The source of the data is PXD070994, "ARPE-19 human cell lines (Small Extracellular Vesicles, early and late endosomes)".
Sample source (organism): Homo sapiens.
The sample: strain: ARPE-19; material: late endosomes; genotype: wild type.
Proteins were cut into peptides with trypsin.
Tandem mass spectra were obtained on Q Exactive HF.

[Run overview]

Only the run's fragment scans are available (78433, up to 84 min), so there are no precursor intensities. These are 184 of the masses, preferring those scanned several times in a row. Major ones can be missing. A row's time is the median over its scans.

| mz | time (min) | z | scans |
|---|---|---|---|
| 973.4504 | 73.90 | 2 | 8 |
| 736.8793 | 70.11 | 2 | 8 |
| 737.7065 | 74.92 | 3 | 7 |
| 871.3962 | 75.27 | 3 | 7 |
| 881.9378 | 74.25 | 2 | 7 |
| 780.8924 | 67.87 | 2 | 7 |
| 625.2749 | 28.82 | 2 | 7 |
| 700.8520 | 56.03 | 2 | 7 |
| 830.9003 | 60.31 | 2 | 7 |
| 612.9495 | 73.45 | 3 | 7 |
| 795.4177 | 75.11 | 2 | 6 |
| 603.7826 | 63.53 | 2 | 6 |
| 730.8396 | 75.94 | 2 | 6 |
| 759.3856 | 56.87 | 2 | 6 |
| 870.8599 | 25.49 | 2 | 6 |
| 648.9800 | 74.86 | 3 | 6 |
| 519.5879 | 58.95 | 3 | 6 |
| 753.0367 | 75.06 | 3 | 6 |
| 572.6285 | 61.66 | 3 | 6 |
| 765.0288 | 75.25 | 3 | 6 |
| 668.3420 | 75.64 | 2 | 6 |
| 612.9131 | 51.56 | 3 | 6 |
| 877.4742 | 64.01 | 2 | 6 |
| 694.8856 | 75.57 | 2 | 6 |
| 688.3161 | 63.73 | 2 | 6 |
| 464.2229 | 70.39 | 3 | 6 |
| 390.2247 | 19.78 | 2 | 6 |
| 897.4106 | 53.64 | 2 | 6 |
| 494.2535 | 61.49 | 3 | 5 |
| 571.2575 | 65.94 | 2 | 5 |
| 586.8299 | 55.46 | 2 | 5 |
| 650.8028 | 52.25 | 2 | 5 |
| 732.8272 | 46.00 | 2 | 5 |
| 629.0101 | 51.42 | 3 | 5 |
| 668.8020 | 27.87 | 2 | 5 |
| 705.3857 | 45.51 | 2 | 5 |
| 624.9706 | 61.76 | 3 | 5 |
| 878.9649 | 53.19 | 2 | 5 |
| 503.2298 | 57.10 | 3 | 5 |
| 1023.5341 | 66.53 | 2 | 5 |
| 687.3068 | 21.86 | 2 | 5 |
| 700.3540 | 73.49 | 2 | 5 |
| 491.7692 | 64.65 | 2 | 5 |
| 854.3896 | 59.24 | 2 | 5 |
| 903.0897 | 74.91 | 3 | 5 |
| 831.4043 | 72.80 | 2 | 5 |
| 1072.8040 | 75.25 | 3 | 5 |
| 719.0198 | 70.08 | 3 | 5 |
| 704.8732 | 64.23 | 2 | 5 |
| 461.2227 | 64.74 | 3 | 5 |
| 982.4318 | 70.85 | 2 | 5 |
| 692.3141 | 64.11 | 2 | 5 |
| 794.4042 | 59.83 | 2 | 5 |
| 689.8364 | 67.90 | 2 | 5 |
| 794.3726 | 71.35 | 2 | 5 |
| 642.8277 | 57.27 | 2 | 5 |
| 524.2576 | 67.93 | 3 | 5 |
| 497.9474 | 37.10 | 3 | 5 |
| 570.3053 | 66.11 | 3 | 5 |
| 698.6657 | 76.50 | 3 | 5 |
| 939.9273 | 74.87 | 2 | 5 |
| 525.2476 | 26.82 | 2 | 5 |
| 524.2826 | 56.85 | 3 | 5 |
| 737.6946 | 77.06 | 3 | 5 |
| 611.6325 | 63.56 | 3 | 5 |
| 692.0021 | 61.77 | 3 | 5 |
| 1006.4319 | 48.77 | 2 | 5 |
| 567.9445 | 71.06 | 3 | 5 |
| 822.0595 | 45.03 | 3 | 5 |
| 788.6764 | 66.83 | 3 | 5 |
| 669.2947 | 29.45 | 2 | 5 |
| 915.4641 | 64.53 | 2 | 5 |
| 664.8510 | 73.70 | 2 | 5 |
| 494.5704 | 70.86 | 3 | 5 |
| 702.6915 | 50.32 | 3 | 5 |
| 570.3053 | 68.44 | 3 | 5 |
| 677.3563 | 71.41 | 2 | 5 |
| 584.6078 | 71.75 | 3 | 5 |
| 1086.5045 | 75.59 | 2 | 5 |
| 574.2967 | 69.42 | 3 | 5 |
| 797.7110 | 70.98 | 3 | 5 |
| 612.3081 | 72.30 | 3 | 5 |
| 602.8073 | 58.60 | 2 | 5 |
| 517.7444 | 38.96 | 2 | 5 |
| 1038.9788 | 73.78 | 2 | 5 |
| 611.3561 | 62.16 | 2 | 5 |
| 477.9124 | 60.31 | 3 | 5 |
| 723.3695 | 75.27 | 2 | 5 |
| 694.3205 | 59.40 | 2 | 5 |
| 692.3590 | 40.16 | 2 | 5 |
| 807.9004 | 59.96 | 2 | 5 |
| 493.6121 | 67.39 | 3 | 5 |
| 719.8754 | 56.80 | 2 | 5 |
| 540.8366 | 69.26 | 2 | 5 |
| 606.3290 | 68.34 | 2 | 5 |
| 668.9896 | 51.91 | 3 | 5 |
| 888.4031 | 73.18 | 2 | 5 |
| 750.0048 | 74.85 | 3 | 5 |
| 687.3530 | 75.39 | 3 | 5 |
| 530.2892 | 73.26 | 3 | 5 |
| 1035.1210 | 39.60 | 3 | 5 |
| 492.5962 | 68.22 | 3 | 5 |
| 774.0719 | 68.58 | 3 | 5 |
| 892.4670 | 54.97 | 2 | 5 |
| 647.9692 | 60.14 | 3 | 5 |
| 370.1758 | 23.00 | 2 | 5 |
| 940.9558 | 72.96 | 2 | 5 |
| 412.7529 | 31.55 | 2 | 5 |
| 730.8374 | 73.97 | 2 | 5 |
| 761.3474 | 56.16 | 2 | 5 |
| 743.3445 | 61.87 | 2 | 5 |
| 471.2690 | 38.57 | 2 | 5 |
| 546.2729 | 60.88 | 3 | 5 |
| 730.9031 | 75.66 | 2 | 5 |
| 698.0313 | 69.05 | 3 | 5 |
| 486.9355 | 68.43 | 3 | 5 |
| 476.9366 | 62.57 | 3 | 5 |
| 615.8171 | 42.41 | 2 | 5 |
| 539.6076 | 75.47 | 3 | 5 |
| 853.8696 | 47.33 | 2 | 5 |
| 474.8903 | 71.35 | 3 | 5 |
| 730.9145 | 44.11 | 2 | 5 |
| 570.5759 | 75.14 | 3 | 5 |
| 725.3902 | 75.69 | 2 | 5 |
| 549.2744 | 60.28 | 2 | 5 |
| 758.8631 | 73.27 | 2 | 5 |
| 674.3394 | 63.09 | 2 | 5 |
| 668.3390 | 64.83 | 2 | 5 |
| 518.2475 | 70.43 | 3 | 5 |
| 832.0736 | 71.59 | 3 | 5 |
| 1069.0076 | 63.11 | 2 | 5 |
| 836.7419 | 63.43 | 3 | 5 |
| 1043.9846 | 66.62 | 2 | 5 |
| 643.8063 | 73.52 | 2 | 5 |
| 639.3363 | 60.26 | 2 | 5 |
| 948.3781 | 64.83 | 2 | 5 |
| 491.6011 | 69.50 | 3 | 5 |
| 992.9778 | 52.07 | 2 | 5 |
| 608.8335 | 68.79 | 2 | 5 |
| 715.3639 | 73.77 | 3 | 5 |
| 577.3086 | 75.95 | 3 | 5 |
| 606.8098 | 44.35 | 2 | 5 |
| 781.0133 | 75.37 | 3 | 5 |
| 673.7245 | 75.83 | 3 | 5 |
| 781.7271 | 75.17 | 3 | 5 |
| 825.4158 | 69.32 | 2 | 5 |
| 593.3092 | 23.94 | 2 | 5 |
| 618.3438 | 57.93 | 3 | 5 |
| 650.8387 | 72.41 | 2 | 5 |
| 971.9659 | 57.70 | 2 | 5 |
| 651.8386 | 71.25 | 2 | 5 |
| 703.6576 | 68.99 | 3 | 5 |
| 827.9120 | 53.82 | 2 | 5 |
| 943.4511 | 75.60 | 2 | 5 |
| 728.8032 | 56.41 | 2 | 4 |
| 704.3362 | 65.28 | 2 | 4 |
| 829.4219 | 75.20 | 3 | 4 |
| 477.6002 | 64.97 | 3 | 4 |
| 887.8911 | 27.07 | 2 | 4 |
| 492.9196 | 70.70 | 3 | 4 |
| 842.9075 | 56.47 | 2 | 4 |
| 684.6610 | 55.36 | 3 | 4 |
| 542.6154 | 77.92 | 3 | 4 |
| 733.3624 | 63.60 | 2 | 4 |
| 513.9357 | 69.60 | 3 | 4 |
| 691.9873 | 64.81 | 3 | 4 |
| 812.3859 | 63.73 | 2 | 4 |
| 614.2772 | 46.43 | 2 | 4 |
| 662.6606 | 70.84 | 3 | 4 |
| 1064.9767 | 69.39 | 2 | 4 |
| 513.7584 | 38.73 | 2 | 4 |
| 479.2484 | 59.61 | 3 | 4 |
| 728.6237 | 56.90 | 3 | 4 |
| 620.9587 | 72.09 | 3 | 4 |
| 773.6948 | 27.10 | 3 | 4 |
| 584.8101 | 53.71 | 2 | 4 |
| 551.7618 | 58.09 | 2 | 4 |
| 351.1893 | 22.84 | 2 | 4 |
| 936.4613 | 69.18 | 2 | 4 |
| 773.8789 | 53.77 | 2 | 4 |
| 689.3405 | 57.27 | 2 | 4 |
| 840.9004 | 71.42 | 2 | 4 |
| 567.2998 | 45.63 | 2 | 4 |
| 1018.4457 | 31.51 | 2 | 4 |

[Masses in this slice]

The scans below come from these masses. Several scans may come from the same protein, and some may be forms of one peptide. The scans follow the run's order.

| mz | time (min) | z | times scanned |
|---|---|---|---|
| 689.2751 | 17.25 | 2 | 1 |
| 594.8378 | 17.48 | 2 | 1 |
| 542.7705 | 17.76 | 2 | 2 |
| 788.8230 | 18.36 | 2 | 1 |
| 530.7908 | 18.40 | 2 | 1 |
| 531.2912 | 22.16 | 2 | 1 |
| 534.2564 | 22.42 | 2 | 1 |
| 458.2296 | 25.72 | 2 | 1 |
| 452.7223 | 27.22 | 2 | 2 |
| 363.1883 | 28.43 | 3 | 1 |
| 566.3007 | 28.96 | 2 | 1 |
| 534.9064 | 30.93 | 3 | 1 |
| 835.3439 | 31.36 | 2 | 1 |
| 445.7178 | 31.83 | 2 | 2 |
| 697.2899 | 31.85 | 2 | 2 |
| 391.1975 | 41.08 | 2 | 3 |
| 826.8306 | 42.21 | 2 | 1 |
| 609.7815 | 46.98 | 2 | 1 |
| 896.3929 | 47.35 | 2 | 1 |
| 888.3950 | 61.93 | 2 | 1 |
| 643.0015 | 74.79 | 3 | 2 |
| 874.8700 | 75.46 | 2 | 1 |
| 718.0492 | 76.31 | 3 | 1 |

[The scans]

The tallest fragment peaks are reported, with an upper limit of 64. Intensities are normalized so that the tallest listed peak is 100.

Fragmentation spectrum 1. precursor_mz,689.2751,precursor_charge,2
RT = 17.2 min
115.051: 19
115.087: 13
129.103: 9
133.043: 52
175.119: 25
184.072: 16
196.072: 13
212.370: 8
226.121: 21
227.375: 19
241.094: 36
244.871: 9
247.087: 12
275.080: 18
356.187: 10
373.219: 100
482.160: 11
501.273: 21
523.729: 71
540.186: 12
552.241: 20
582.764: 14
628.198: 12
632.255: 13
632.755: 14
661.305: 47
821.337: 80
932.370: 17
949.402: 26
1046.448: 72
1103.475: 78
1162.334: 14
Peak assignments: y(1) +R 175.119, y(3) +PT 373.219, y(4) +Q 501.273, y(5) +C(+57.02) 661.305, y(6) +C(+57.02) 821.337, y(7) +Q 949.402, y(8) +P 1046.448, y(8)++ 523.729, y(9) +G 1103.475, y(9)++ 552.241, y(10)++ +C(+57.02) 632.255, b(2) +GG 115.051, b(3) +C(+57.02) 275.080, y(3)-NH3 356.187, y(7)-NH3 932.370, b(6)-NH3 540.186, a(3) 247.087, C(cam) immonium 133.043, y(10)++ 13C 632.755
Peptide matches:
- GGC(+57.02)GPQC(+57.02)C(+57.02)QPTR - confident, 99%
From: Slit homolog 3 protein (SLIT3, O75094)

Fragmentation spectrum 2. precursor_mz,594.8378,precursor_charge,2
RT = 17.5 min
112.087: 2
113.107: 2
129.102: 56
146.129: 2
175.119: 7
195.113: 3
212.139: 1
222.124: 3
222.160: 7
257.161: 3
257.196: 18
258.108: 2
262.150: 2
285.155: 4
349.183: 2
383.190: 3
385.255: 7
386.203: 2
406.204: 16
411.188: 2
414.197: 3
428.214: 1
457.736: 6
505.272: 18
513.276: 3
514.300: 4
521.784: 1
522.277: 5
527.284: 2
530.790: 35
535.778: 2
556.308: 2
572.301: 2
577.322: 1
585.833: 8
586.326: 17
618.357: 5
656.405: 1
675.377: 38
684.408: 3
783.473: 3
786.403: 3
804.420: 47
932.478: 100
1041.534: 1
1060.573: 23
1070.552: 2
Peak assignments: y(1) +R 175.119, y(2) +S 262.150, y(3) +S 349.183, y(4) +G 406.204, y(5) +V 505.272, y(6) +I 618.357, y(7) +G 675.377, y(8) +E 804.420, y(9) +Q 932.478, y(10) +K 1060.573, y(10)++ 530.790, b(2) +KK 257.196, b(3) +Q 385.255, b(4) +E 514.300, b(6) +GI 684.408, b(7) +V 783.473, y(8)-H2O 786.403, y(9)-H2O++ 457.736, y(10)-H2O++ 521.784, y(10)-NH3++ 522.277, a(6) 656.405, precursor-H2O++ 585.833, precursor-NH3++ 586.326, internal KQ 257.161, internal QE 258.108, internal KQE 386.203, internal QEGI 428.214, R-NH3 immonium 112.087
Peptide matches:
- KKQEGIVGSSR - confident, 99%
From: H(+)/Cl(-) exchange transporter 3 (CLCN3, P51790)

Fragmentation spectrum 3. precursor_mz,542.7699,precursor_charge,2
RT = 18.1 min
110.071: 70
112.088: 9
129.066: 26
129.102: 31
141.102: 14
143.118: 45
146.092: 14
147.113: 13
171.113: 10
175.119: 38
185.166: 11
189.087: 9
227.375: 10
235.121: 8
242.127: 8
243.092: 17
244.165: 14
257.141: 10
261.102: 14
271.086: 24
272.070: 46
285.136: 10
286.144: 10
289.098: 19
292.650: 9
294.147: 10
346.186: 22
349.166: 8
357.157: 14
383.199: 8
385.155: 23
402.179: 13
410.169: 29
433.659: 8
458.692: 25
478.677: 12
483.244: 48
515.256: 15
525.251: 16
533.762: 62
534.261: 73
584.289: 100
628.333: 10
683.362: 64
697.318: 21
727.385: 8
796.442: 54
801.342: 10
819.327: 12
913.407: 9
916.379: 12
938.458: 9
Peak assignments: y(1) +R 175.119, y(3) +NG 346.186, y(4) +H 483.244, y(4)++ 242.127, y(5) +T 584.289, y(5)++ 292.650, y(6) +V 683.362, y(7) +L 796.442, b(2) +QC(+57.02) 289.098, b(3) +L 402.179, y(8)-H2O 938.458, b(2)-H2O 271.086, b(2)-NH3 272.070, b(3)-NH3 385.155, a(2) 261.102, precursor-H2O++ 533.762, precursor-NH3++ 534.261, H immonium 110.071, R-NH3 immonium 112.088
Peptide matches:
- QC(+57.02)LVTHNGR - confident, 99%
From: H(+)/Cl(-) exchange transporter 3 (CLCN3, P51790) (or a close relative)

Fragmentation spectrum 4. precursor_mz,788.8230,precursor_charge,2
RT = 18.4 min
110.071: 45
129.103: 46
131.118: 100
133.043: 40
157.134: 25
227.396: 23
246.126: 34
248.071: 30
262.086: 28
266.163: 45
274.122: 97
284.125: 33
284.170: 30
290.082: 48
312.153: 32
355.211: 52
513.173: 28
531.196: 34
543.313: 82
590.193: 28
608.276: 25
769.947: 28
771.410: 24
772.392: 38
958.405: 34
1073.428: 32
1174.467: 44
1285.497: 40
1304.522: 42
Peak assignments: y(2) +HK 284.170, y(3) +A 355.211, y(8) 958.405, y(9) +D 1073.428, y(10) +T 1174.467, b(2) +LC(+57.02) 274.122, y(1)-H2O 129.103, y(2)-H2O 266.163, y(11)-H2O 1285.497, a(2) 246.126, H immonium 110.071, C(cam) immonium 133.043
Peptide matches:
- LC(+57.02)ETDNDDC(+57.02)VAHK - confident, 99%
From: Slit homolog 3 protein (SLIT3, O75094)

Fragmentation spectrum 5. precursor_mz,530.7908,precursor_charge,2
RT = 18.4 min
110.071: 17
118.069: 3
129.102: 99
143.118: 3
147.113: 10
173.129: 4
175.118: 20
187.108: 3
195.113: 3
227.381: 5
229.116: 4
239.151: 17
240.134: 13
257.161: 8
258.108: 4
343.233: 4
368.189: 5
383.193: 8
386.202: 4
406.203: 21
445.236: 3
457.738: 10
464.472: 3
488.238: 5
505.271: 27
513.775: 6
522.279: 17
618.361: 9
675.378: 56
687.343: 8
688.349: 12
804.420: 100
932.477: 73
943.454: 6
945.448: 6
Relative to scan 2, this peptide measures about 128.09 Da lighter. Shared peaks include scan 2's y(1), y(4), y(5), y(6), y(7), y(8) and y(9). Shifted by that mass: that scan's b(3) to 257.161 (b(2) here), b(4) to 386.202 (b(3) here).
Peak assignments: y(1) +R 175.118, y(4) +GSS 406.203, y(5) +V 505.271, y(6) +I 618.361, y(7) +G 675.378, y(8) +E 804.420, y(9) +Q 932.477, b(2) +KQ 257.161, b(3) +E 386.202, y(5)-NH3 488.238, y(9)-H2O++ 457.738, b(2)-H2O 239.151, b(2)-NH3 240.134, b(3)-H2O 368.189, precursor-NH3++ 522.279, internal QE 258.108
Peptide matches:
- KQEGIVGSSR - confident, 99%
From: H(+)/Cl(-) exchange transporter 3 (CLCN3, P51790)

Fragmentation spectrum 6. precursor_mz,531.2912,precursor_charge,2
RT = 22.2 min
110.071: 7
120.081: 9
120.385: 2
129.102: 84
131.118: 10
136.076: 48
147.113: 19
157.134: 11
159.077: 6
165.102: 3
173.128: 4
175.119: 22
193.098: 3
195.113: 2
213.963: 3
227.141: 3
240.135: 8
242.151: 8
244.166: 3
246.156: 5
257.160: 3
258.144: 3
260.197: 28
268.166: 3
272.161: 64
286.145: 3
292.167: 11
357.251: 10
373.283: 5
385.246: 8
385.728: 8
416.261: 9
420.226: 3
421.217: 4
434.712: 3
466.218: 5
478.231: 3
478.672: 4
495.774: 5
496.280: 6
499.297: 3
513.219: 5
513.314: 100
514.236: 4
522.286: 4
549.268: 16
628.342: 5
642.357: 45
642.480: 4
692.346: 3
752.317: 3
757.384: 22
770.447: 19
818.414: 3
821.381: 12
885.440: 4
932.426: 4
Peak assignments: y(1) +R 175.119, y(2) +A 246.156, y(4) +GI 416.261, y(5) +P 513.314, y(5)++ 257.160, y(6) +E 642.357, y(7) +K 770.447, y(7)++ 385.728, y(9)++ +GY 495.774, b(4) 420.226, b(5) +E 549.268, y(5)-NH3 496.280, precursor-H2O++ 522.286, internal KE-H2O 240.135, internal GIA 242.151, internal KE 258.144, internal PGI 268.166, internal YK 292.167, internal GYKE 478.231, Y immonium 136.076
Peptide matches:
- AGYKEPGIAR - confident, 99%
From: Slit homolog 3 protein (SLIT3, O75094)

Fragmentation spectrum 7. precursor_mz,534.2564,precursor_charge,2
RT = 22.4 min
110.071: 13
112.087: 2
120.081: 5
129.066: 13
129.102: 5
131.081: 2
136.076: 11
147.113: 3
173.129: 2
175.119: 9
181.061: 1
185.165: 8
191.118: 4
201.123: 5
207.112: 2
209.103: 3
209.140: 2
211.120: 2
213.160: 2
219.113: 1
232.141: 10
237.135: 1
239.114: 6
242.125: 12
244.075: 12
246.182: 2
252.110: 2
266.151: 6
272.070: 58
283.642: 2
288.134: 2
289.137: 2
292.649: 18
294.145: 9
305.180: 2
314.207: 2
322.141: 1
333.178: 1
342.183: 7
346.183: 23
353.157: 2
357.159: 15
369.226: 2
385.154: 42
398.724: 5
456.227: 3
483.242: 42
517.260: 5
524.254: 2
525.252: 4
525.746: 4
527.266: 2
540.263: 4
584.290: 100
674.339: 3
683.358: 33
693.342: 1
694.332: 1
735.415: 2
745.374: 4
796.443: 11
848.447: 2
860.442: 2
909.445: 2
Relative to scan 3, the neutral mass is about 17.03 Da lighter. The peaks in common include scan 3's y(1), y(3), y(4), y(4)++, y(5), y(5)++, y(6) and y(7). Moved by the same mass: scan 3's b(2) to 272.070, b(3) to 385.154.
Peak assignments: y(1) +R 175.119, y(2) +G 232.141, y(3) +N 346.183, y(4) +H 483.242, y(4)++ 242.125, y(5) +T 584.290, y(5)++ 292.649, y(6) +V 683.358, y(6)++ 342.183, y(7) +L 796.443, y(7)++ 398.724, b(2) +(-17.03)-QC(+57.02) 272.070, b(3) +L 385.154, y(5)-H2O++ 283.642, y(6)-H2O++ 333.178, b(6)-NH3++ 353.157, a(2) 244.075, a(3) 357.159, precursor-H2O++ 525.252, precursor-NH3++ 525.746, internal VT-CO 173.129, internal LV-CO 185.165, internal VT 201.123, internal TH-CO 211.120, internal LV 213.160, internal TH 239.114, internal HN 252.110, internal LVT 314.207, H immonium 110.071, R-NH3 immonium 112.087
Peptide matches:
- (-17.03)-QC(+57.02)LVTHNGR - confident, 99%
From: H(+)/Cl(-) exchange transporter 3 (CLCN3, P51790) (or a close relative)

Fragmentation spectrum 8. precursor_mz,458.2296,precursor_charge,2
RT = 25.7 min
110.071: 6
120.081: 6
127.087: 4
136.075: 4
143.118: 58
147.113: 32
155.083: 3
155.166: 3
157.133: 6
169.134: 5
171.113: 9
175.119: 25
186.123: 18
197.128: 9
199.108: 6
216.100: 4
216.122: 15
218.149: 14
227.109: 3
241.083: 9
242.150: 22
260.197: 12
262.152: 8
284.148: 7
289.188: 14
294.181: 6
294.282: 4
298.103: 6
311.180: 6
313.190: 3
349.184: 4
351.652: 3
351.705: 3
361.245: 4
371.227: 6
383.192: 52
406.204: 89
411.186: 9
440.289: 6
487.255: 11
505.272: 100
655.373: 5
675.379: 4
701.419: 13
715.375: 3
Compared with scan 5, this peptide measures about 145.12 Da lighter. Shared peaks include scan 5's y(1), y(4), y(5) and y(7). Shifted by that mass: scan 5's b(3) to 241.083 (b(2) here).
Peak assignments: y(1) +R 175.119, y(2) +S 262.152, y(3) +S 349.184, y(4) +G 406.204, y(5) +V 505.272, y(7) +GI 675.379, b(2) +(-17.03)-QE 241.083, b(3) +G 298.103, b(4) +I 411.186, a(4) 383.192, internal GI-CO 143.118, internal GI 171.113
Peptide matches:
- (-17.03)-QEGIVGSSR - confident, 99%
From: H(+)/Cl(-) exchange transporter 3 (CLCN3, P51790)

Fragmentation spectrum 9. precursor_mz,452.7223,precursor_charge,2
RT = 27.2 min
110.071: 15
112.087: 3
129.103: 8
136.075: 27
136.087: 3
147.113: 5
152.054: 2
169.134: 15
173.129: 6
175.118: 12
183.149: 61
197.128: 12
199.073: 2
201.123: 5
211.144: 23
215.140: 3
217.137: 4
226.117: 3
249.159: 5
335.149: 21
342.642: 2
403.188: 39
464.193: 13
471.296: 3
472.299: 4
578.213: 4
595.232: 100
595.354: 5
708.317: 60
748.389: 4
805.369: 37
Peak assignments: y(1) +R 175.118, y(2) +C(+57.02) 335.149, y(3) +E 464.193, y(4) +M 595.232, y(5) +I 708.317, y(6) +P 805.369, y(6)++ 403.188, b(2) +VP 197.128, a(2) 169.134, internal PI-CO 183.149, internal PI 211.144, R-NH3 immonium 112.087
Peptide matches:
- VPIMEC(+57.02)R - confident, 99%
From: Slit homolog 3 protein (SLIT3, O75094)

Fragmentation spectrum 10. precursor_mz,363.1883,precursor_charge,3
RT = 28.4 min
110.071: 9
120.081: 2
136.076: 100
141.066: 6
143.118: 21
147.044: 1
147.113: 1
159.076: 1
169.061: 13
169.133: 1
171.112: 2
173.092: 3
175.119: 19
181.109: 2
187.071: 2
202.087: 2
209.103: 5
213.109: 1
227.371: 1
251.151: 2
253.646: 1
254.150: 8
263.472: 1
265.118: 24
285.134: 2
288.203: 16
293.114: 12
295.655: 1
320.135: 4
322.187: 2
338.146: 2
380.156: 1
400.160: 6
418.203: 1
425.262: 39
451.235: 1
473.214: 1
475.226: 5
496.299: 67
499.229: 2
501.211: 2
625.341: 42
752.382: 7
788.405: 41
Peak assignments: y(1) +R 175.119, y(2) +I 288.203, y(3) +H 425.262, y(4) +A 496.299, y(5) +E 625.341, y(6) +Y 788.405, y(6)+++ 263.472, b(2) +EG 187.071, b(2)-H2O 169.061, a(2) 159.076, internal GI-CO 143.118, internal GI 171.112, internal AH-CO 181.109, internal AH 209.103, internal HI 251.151, internal YE-CO 265.118, internal YE 293.114, internal EAH-H2O 320.135, internal AHI 322.187, internal EAH 338.146, internal YEAH 501.211, H immonium 110.071, Y immonium 136.076
Peptide matches:
- EGIYEAHIR - confident, 99%
From: H(+)/Cl(-) exchange transporter 3 (CLCN3, P51790)

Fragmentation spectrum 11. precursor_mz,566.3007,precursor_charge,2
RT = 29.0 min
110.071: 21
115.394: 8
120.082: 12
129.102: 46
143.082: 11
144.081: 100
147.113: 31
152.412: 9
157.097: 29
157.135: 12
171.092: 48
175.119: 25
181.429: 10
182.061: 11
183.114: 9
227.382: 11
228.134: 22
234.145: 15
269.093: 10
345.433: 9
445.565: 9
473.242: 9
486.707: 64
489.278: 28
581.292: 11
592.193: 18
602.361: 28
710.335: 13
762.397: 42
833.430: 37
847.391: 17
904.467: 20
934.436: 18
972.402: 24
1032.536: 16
Peak assignments: y(1) +R 175.119, y(5) 489.278, y(6) +L 602.361, y(7) +C(+57.02) 762.397, y(8) +A 833.430, y(9) +A 904.467, b(2) +VG 157.097, b(3) +A 228.134, a(2) 129.102
Peptide matches:
- VGAAAC(+57.02)LGGVTR - confident, 99%
From: H(+)/Cl(-) exchange transporter 3 (CLCN3, P51790) (or a close relative)

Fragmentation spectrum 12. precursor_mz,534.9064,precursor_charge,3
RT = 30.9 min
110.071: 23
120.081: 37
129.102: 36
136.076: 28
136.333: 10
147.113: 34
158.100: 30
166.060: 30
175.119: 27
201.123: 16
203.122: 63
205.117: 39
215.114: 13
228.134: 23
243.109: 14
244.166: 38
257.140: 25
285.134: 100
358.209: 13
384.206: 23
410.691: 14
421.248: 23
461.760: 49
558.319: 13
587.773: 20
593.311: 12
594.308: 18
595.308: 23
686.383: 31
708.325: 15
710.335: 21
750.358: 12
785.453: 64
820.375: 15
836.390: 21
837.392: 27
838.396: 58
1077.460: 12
Peak assignments: none
Peptide matches: unidentified

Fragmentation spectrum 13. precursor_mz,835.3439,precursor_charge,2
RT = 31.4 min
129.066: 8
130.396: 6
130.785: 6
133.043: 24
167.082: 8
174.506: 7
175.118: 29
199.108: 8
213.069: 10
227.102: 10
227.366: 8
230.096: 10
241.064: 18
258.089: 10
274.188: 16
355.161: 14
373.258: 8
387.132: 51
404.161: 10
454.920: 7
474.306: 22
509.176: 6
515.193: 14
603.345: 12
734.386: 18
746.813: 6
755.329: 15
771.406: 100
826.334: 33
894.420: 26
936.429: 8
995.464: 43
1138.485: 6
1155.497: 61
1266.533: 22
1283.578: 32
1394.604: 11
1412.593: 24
Peak assignments: y(1) +R 175.118, y(2) +V 274.188, y(3) +V 373.258, y(4) +T 474.306, y(5) +E 603.345, y(6) +M 734.386, y(7) +C(+57.02) 894.420, y(8) +T 995.464, y(9) +C(+57.02) 1155.497, y(11) +EQ 1412.593, y(12)++ +P 755.329, b(2) +C(+57.02)P 258.089, b(3) +E 387.132, b(4) +Q 515.193, y(9)-NH3 1138.485, y(10)-NH3 1266.533, y(11)-H2O 1394.604, y(12)-NH3++ 746.813, a(1) 133.043, a(2) 230.096, precursor-H2O++ 826.334, internal PE-CO 199.108, internal PE 227.102, internal PEQ 355.161
Peptide matches:
- C(+57.02)PEQC(+57.02)TC(+57.02)METVVR - confident, 99%
From: Slit homolog 3 protein (SLIT3, O75094)

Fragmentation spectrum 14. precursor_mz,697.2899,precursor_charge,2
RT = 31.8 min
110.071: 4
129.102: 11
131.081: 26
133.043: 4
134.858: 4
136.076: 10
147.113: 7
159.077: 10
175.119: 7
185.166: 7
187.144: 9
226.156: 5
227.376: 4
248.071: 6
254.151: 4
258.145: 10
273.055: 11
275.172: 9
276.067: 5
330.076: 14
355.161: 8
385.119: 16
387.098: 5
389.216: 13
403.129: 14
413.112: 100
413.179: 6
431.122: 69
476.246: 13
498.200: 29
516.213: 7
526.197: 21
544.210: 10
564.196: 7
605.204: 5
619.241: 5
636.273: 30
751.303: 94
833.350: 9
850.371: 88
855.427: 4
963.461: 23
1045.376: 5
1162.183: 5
Peak assignments: y(1) +K 147.113, y(2) +Q 275.172, y(3) +N 389.216, y(4) +S 476.246, y(5) +C(+57.02) 636.273, y(6) +D 751.303, y(7) +V 850.371, y(8) +I 963.461, b(2) +C(+39.99)E 273.055, b(3) +G 330.076, b(4) +T 431.122, b(5) +I 544.210, y(1)-H2O 129.102, y(2)-NH3 258.145, y(5)-NH3 619.241, y(7)-NH3 833.350, b(4)-H2O 413.112, b(5)-H2O 526.197, a(4) 403.129, a(5) 516.213, internal GT-CO 131.081, internal GT 159.077, internal C(+57.02)S 248.071, internal DC(+57.02) 276.067, C(cam) immonium 133.043
Peptide matches:
- C(+39.99)EGTIVDC(+57.02)SNQK - likely, 75%
From: Slit homolog 3 protein (SLIT3, O75094), if the peptide is right

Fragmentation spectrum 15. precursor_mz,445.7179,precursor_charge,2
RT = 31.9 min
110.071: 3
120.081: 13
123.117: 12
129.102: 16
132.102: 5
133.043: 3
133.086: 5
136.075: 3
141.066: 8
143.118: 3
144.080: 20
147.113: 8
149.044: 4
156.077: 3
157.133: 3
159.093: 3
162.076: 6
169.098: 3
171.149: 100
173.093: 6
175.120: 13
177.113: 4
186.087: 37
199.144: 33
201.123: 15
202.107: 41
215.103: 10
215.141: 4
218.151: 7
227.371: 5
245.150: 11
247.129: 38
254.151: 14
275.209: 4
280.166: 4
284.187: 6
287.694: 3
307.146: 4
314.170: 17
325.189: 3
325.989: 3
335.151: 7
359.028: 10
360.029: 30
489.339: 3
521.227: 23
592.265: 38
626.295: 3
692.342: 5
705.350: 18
Peak assignments: y(1) +R 175.120, y(2) +C(+57.02) 335.151, y(3) +W 521.227, y(4) +A 592.265, y(5) +I 705.350, b(2) +AN 186.087, C(cam) immonium 133.043, W immonium 159.093
Peptide matches:
- ANIAWC(+57.02)R - confident, 99%
From: H(+)/Cl(-) exchange transporter 3 (CLCN3, P51790)

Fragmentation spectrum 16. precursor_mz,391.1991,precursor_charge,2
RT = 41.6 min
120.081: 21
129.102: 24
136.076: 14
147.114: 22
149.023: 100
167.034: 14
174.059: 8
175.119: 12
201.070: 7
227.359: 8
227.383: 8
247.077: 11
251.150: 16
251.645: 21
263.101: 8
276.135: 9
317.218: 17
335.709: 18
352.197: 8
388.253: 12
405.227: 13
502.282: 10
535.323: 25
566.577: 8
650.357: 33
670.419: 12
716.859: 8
Peak assignments: y(1) +K 147.114, y(3) +GL 317.218, y(4) +A 388.253, y(5) +F 535.323, y(6) +D 650.357, b(2) +MD 247.077, y(1)-H2O 129.102, internal FAG 276.135, F immonium 120.081
Peptide matches:
- MDFAGLK - confident, 99%
From: Slit homolog 3 protein (SLIT3, O75094)

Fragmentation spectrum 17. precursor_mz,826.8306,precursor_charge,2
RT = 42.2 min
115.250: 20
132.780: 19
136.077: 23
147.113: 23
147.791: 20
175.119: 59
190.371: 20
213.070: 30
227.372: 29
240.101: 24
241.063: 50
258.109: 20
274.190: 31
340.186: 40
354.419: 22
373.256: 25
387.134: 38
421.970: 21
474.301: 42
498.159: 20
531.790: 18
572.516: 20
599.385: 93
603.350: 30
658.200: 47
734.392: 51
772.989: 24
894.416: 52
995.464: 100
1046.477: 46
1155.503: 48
Compared with scan 13, the neutral mass is about 17.03 Da lighter. Recurring here: that scan's y(2), y(3), y(4), y(5), y(6), y(7), y(8) and y(9). Shifted by that mass: scan 13's b(2) to 241.063, b(4) to 498.159.
Peak assignments: y(1) +R 175.119, y(2) +V 274.190, y(3) +V 373.256, y(4) +T 474.301, y(5) +E 603.350, y(6) +M 734.392, y(7) +C(+57.02) 894.416, y(8) +T 995.464, y(9) +C(+57.02) 1155.503, b(2) +C(+39.99)P 241.063, b(4) +EQ 498.159, b(5) +C(+57.02) 658.200, a(2) 213.070, internal EQ 258.109
Peptide matches:
- C(+39.99)PEQC(+57.02)TC(+57.02)METVVR - likely, 75%
From: Slit homolog 3 protein (SLIT3, O75094), if the peptide is right

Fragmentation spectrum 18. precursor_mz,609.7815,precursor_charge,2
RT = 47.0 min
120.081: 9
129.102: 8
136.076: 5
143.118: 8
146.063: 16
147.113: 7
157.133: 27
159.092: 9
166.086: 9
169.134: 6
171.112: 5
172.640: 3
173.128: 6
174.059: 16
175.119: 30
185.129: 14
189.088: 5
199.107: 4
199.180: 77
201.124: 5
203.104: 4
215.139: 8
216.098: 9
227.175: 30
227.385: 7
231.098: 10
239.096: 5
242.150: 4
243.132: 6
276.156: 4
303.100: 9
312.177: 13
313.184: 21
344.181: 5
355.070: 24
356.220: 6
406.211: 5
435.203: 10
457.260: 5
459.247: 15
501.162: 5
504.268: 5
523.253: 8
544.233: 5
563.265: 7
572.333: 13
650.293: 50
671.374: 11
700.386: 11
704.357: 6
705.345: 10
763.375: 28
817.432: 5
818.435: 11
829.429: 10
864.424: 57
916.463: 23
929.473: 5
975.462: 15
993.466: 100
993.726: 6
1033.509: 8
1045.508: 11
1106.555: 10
Peak assignments: y(1) +R 175.119, y(2) +H 312.177, y(3) +F 459.247, y(4) +L 572.333, y(5) +Q 700.386, y(6) +E 829.429, y(7) +S 916.463, y(8) +E 1045.508, y(8)++ 523.253, b(1) +(+42.01)-M 174.059, b(2) +E 303.100, y(6)-H2O++ 406.211, b(4)-H2O 501.162, a(1) 146.063, F immonium 120.081
Peptide matches:
- (+42.01)-MESEQLFHR - confident, 99%
From: H(+)/Cl(-) exchange transporter 3 (CLCN3, P51790)
Probably mixed in: LLETLSQMER, charge 2, m/z 610.32; its peaks: b(2) 227.175, b(3) 356.220, y(3) 435.203, y(5) 650.293, y(6) 763.375, y(7) 864.424, y(8) 993.466, y(9) 1106.555

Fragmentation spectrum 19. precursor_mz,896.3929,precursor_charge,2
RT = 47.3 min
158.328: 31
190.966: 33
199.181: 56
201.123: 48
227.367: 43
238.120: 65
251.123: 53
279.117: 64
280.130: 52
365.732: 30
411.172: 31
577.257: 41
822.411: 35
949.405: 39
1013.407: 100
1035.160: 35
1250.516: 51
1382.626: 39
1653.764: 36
Peak assignments: y(2) +FN 280.130, y(3) +M 411.172, b(9) 1013.407, b(12)-H2O 1250.516
Peptide matches:
- HM(+15.99)AQTANQDPASIMFN - possible, 60%
From: H(+)/Cl(-) exchange transporter 3 (CLCN3, P51790), if the peptide is right

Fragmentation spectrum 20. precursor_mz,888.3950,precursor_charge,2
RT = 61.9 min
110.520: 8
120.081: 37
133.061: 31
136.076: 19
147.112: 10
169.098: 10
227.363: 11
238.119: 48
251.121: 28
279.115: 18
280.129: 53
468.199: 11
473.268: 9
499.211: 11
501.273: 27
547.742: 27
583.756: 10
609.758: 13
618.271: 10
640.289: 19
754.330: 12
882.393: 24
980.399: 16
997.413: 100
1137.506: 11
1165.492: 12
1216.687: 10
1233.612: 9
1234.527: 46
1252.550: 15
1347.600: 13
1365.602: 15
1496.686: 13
Peak assignments: y(1) +N 133.061, y(2) +F 280.129, b(4) 468.199, b(6) +TA 640.289, b(7) +N 754.330, b(8) +Q 882.393, b(9) +D 997.413, b(9)++ 499.211, b(10)++ +P 547.742, b(11) +A 1165.492, b(12) +S 1252.550, b(13) +I 1365.602, b(14) +M 1496.686, b(9)-NH3 980.399, b(12)-H2O 1234.527, b(12)-NH3++ 618.271, b(13)-H2O 1347.600, a(11) 1137.506, internal PA 169.098, internal MF-CO 251.121, internal MF 279.115, F immonium 120.081
Peptide matches:
- HMAQTANQDPASIMFN - confident, 99%
From: H(+)/Cl(-) exchange transporter 3 (CLCN3, P51790)

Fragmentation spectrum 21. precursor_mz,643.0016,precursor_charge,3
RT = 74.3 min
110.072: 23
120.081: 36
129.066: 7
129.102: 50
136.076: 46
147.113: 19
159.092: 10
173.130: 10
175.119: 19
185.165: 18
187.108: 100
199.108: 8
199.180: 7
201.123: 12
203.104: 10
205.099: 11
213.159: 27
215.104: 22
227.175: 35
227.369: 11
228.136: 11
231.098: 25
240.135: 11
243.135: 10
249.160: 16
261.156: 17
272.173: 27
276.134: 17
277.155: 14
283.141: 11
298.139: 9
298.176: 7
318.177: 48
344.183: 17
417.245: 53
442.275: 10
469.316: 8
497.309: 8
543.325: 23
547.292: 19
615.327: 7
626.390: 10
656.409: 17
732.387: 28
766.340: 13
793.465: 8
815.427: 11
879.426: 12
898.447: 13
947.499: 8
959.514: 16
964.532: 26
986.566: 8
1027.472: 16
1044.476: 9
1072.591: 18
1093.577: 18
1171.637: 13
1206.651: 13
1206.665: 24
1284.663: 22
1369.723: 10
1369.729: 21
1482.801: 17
Peak assignments: y(1) +R 175.119, y(2) +P 272.173, y(4) +AV 442.275, y(5) +T 543.325, y(6) +L 656.409, y(7) +H 793.465, y(9) +GN 964.532, y(10) +E 1093.577, y(10)++ 547.292, y(11) +L 1206.665, y(12) +Y 1369.723, y(13) +L 1482.801, b(2) +DV 215.104, y(9)-NH3 947.499, b(3)-H2O 298.139, a(2) 187.108, internal TEL 344.183, H immonium 110.072, Y immonium 136.076
Peptide matches:
- DVTELYLEGNHLTAVPR - confident, 99%
From: Slit homolog 3 protein (SLIT3, O75094)

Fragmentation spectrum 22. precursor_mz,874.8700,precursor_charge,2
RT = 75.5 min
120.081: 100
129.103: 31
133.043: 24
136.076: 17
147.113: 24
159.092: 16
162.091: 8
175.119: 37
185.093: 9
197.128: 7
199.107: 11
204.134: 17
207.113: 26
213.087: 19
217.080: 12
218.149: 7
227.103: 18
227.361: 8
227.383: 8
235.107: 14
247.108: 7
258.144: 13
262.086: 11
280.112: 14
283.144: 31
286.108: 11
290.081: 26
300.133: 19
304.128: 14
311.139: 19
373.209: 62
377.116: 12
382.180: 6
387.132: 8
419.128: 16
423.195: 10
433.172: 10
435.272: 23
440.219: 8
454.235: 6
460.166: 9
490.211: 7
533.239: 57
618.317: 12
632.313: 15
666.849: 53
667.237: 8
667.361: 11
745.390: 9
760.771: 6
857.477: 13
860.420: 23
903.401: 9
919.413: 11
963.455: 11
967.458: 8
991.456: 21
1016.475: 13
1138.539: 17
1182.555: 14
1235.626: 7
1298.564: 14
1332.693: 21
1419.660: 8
Peak assignments: y(1) +K 147.113, y(3) +PE 373.209, y(4) +C(+57.02) 533.239, y(5) +V 632.313, y(6) +L 745.390, y(7) +D 860.420, y(8) +M 991.456, y(9) +F 1138.539, y(10) +C(+57.02) 1298.564, b(2) +FS 235.107, y(1)-H2O 129.103, y(2)-H2O 258.144, b(3)-H2O 304.128, b(4)-H2O 433.172, a(2) 207.113, internal C(+57.02)PE 387.132, F immonium 120.081, C(cam) immonium 133.043
Peptide matches:
- FSSEC(+57.02)FMDLVC(+57.02)PEK - confident, 99%
From: Slit homolog 3 protein (SLIT3, O75094)

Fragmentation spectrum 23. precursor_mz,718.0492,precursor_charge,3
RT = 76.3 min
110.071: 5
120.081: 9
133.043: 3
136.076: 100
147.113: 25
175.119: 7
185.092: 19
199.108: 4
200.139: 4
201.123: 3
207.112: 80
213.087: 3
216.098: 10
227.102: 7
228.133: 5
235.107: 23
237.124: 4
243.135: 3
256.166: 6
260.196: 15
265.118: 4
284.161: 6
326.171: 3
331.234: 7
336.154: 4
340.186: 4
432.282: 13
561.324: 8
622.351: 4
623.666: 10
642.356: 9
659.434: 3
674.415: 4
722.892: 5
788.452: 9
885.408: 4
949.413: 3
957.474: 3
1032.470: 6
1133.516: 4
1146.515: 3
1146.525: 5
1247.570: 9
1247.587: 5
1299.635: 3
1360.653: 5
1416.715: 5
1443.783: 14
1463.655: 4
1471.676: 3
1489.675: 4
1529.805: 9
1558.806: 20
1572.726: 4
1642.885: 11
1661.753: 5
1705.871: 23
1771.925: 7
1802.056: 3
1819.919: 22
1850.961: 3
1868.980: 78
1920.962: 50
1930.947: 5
Peak assignments: y(1) +R 175.119, y(5) 659.434, y(11) 1416.715, y(12) +L 1529.805, y(13) +L 1642.885, y(14) +E 1771.925, y(15) +P 1868.980, y(15)+++ 623.666, b(2) +(+42.01)-AA 185.092, b(3) +V 284.161, y(3)-NH3++ 200.139, y(15)-H2O 1850.961, a(3) 256.166, internal VPE 326.171, internal PEL 340.186
Peptide matches:
- (+42.01)-AAVPELLQQQEEDRSKLR - probable, 90%
From: Sorting nexin-5 (SNX5, Q9Y5X3)
Probably mixed in: AYTNFDAERDALNIETAIK, charge 3, m/z 719.03; its peaks: y(1) 147.113, b(2) 235.107, y(2) 260.196, y(3) 331.234, b(3) 336.154, y(4) 432.282, y(5) 561.324, y(7) 788.452, y(13) 1443.783, y(14) 1558.806, y(15) 1705.871, y(16) 1819.919, y(17) 1920.962

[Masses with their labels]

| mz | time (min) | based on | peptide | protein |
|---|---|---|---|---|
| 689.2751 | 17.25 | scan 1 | GGC(+57.02)GPQC(+57.02)C(+57.02)QPTR | SLIT3 |
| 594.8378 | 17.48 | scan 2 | KKQEGIVGSSR | CLCN3 |
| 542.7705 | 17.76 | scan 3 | QC(+57.02)LVTHNGR | CLCN3 (or a close relative) |
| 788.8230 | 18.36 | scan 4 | LC(+57.02)ETDNDDC(+57.02)VAHK | SLIT3 |
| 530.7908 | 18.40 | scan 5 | KQEGIVGSSR | CLCN3 |
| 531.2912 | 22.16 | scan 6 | AGYKEPGIAR | SLIT3 |
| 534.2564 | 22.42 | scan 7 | (-17.03)-QC(+57.02)LVTHNGR | CLCN3 (or a close relative) |
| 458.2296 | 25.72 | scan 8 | (-17.03)-QEGIVGSSR | CLCN3 |
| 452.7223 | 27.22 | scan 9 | VPIMEC(+57.02)R | SLIT3 |
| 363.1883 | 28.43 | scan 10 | EGIYEAHIR | CLCN3 |
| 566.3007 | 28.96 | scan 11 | VGAAAC(+57.02)LGGVTR | CLCN3 (or a close relative) |
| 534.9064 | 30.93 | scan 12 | unlabelled | - |
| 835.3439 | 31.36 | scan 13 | C(+57.02)PEQC(+57.02)TC(+57.02)METVVR | SLIT3 |
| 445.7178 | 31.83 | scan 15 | ANIAWC(+57.02)R | CLCN3 |
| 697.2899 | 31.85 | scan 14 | C(+39.99)EGTIVDC(+57.02)SNQK (uncertain) | SLIT3, if the peptide is right |
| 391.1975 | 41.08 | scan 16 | MDFAGLK | SLIT3 |
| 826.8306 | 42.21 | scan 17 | C(+39.99)PEQC(+57.02)TC(+57.02)METVVR (uncertain) | SLIT3, if the peptide is right |
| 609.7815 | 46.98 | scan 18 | (+42.01)-MESEQLFHR | CLCN3 |
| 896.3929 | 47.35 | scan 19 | HM(+15.99)AQTANQDPASIMFN (uncertain) | CLCN3, if the peptide is right |
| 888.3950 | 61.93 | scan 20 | HMAQTANQDPASIMFN | CLCN3 |
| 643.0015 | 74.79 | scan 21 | DVTELYLEGNHLTAVPR | SLIT3 |
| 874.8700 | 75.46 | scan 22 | FSSEC(+57.02)FMDLVC(+57.02)PEK | SLIT3 |
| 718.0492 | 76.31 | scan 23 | (+42.01)-AAVPELLQQQEEDRSKLR | SNX5 |

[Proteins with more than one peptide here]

- Scans 1, 4, 6, 9, 13, 16, 21 and 22: 8 peptides of Slit homolog 3 protein (SLIT3, O75094). These scans cover residues 79-85, 495-508, 725-737, 753-769, 874-883, 1070-1082 and 1473-1491 of its 1523 residues. Scans 14 and 17 may belong here too.
- Scans 2, 3, 5, 7, 8, 10, 11, 15, 18 and 20: 9 peptides of H(+)/Cl(-) exchange transporter 3 (CLCN3, P51790). These scans cover residues 1-9, 410-416, 577-588, 627-635, 721-731, 782-790 and 803-818 of its 818 residues. 2 of the peptides could also come from a close relative. Scan 19 may belong here too.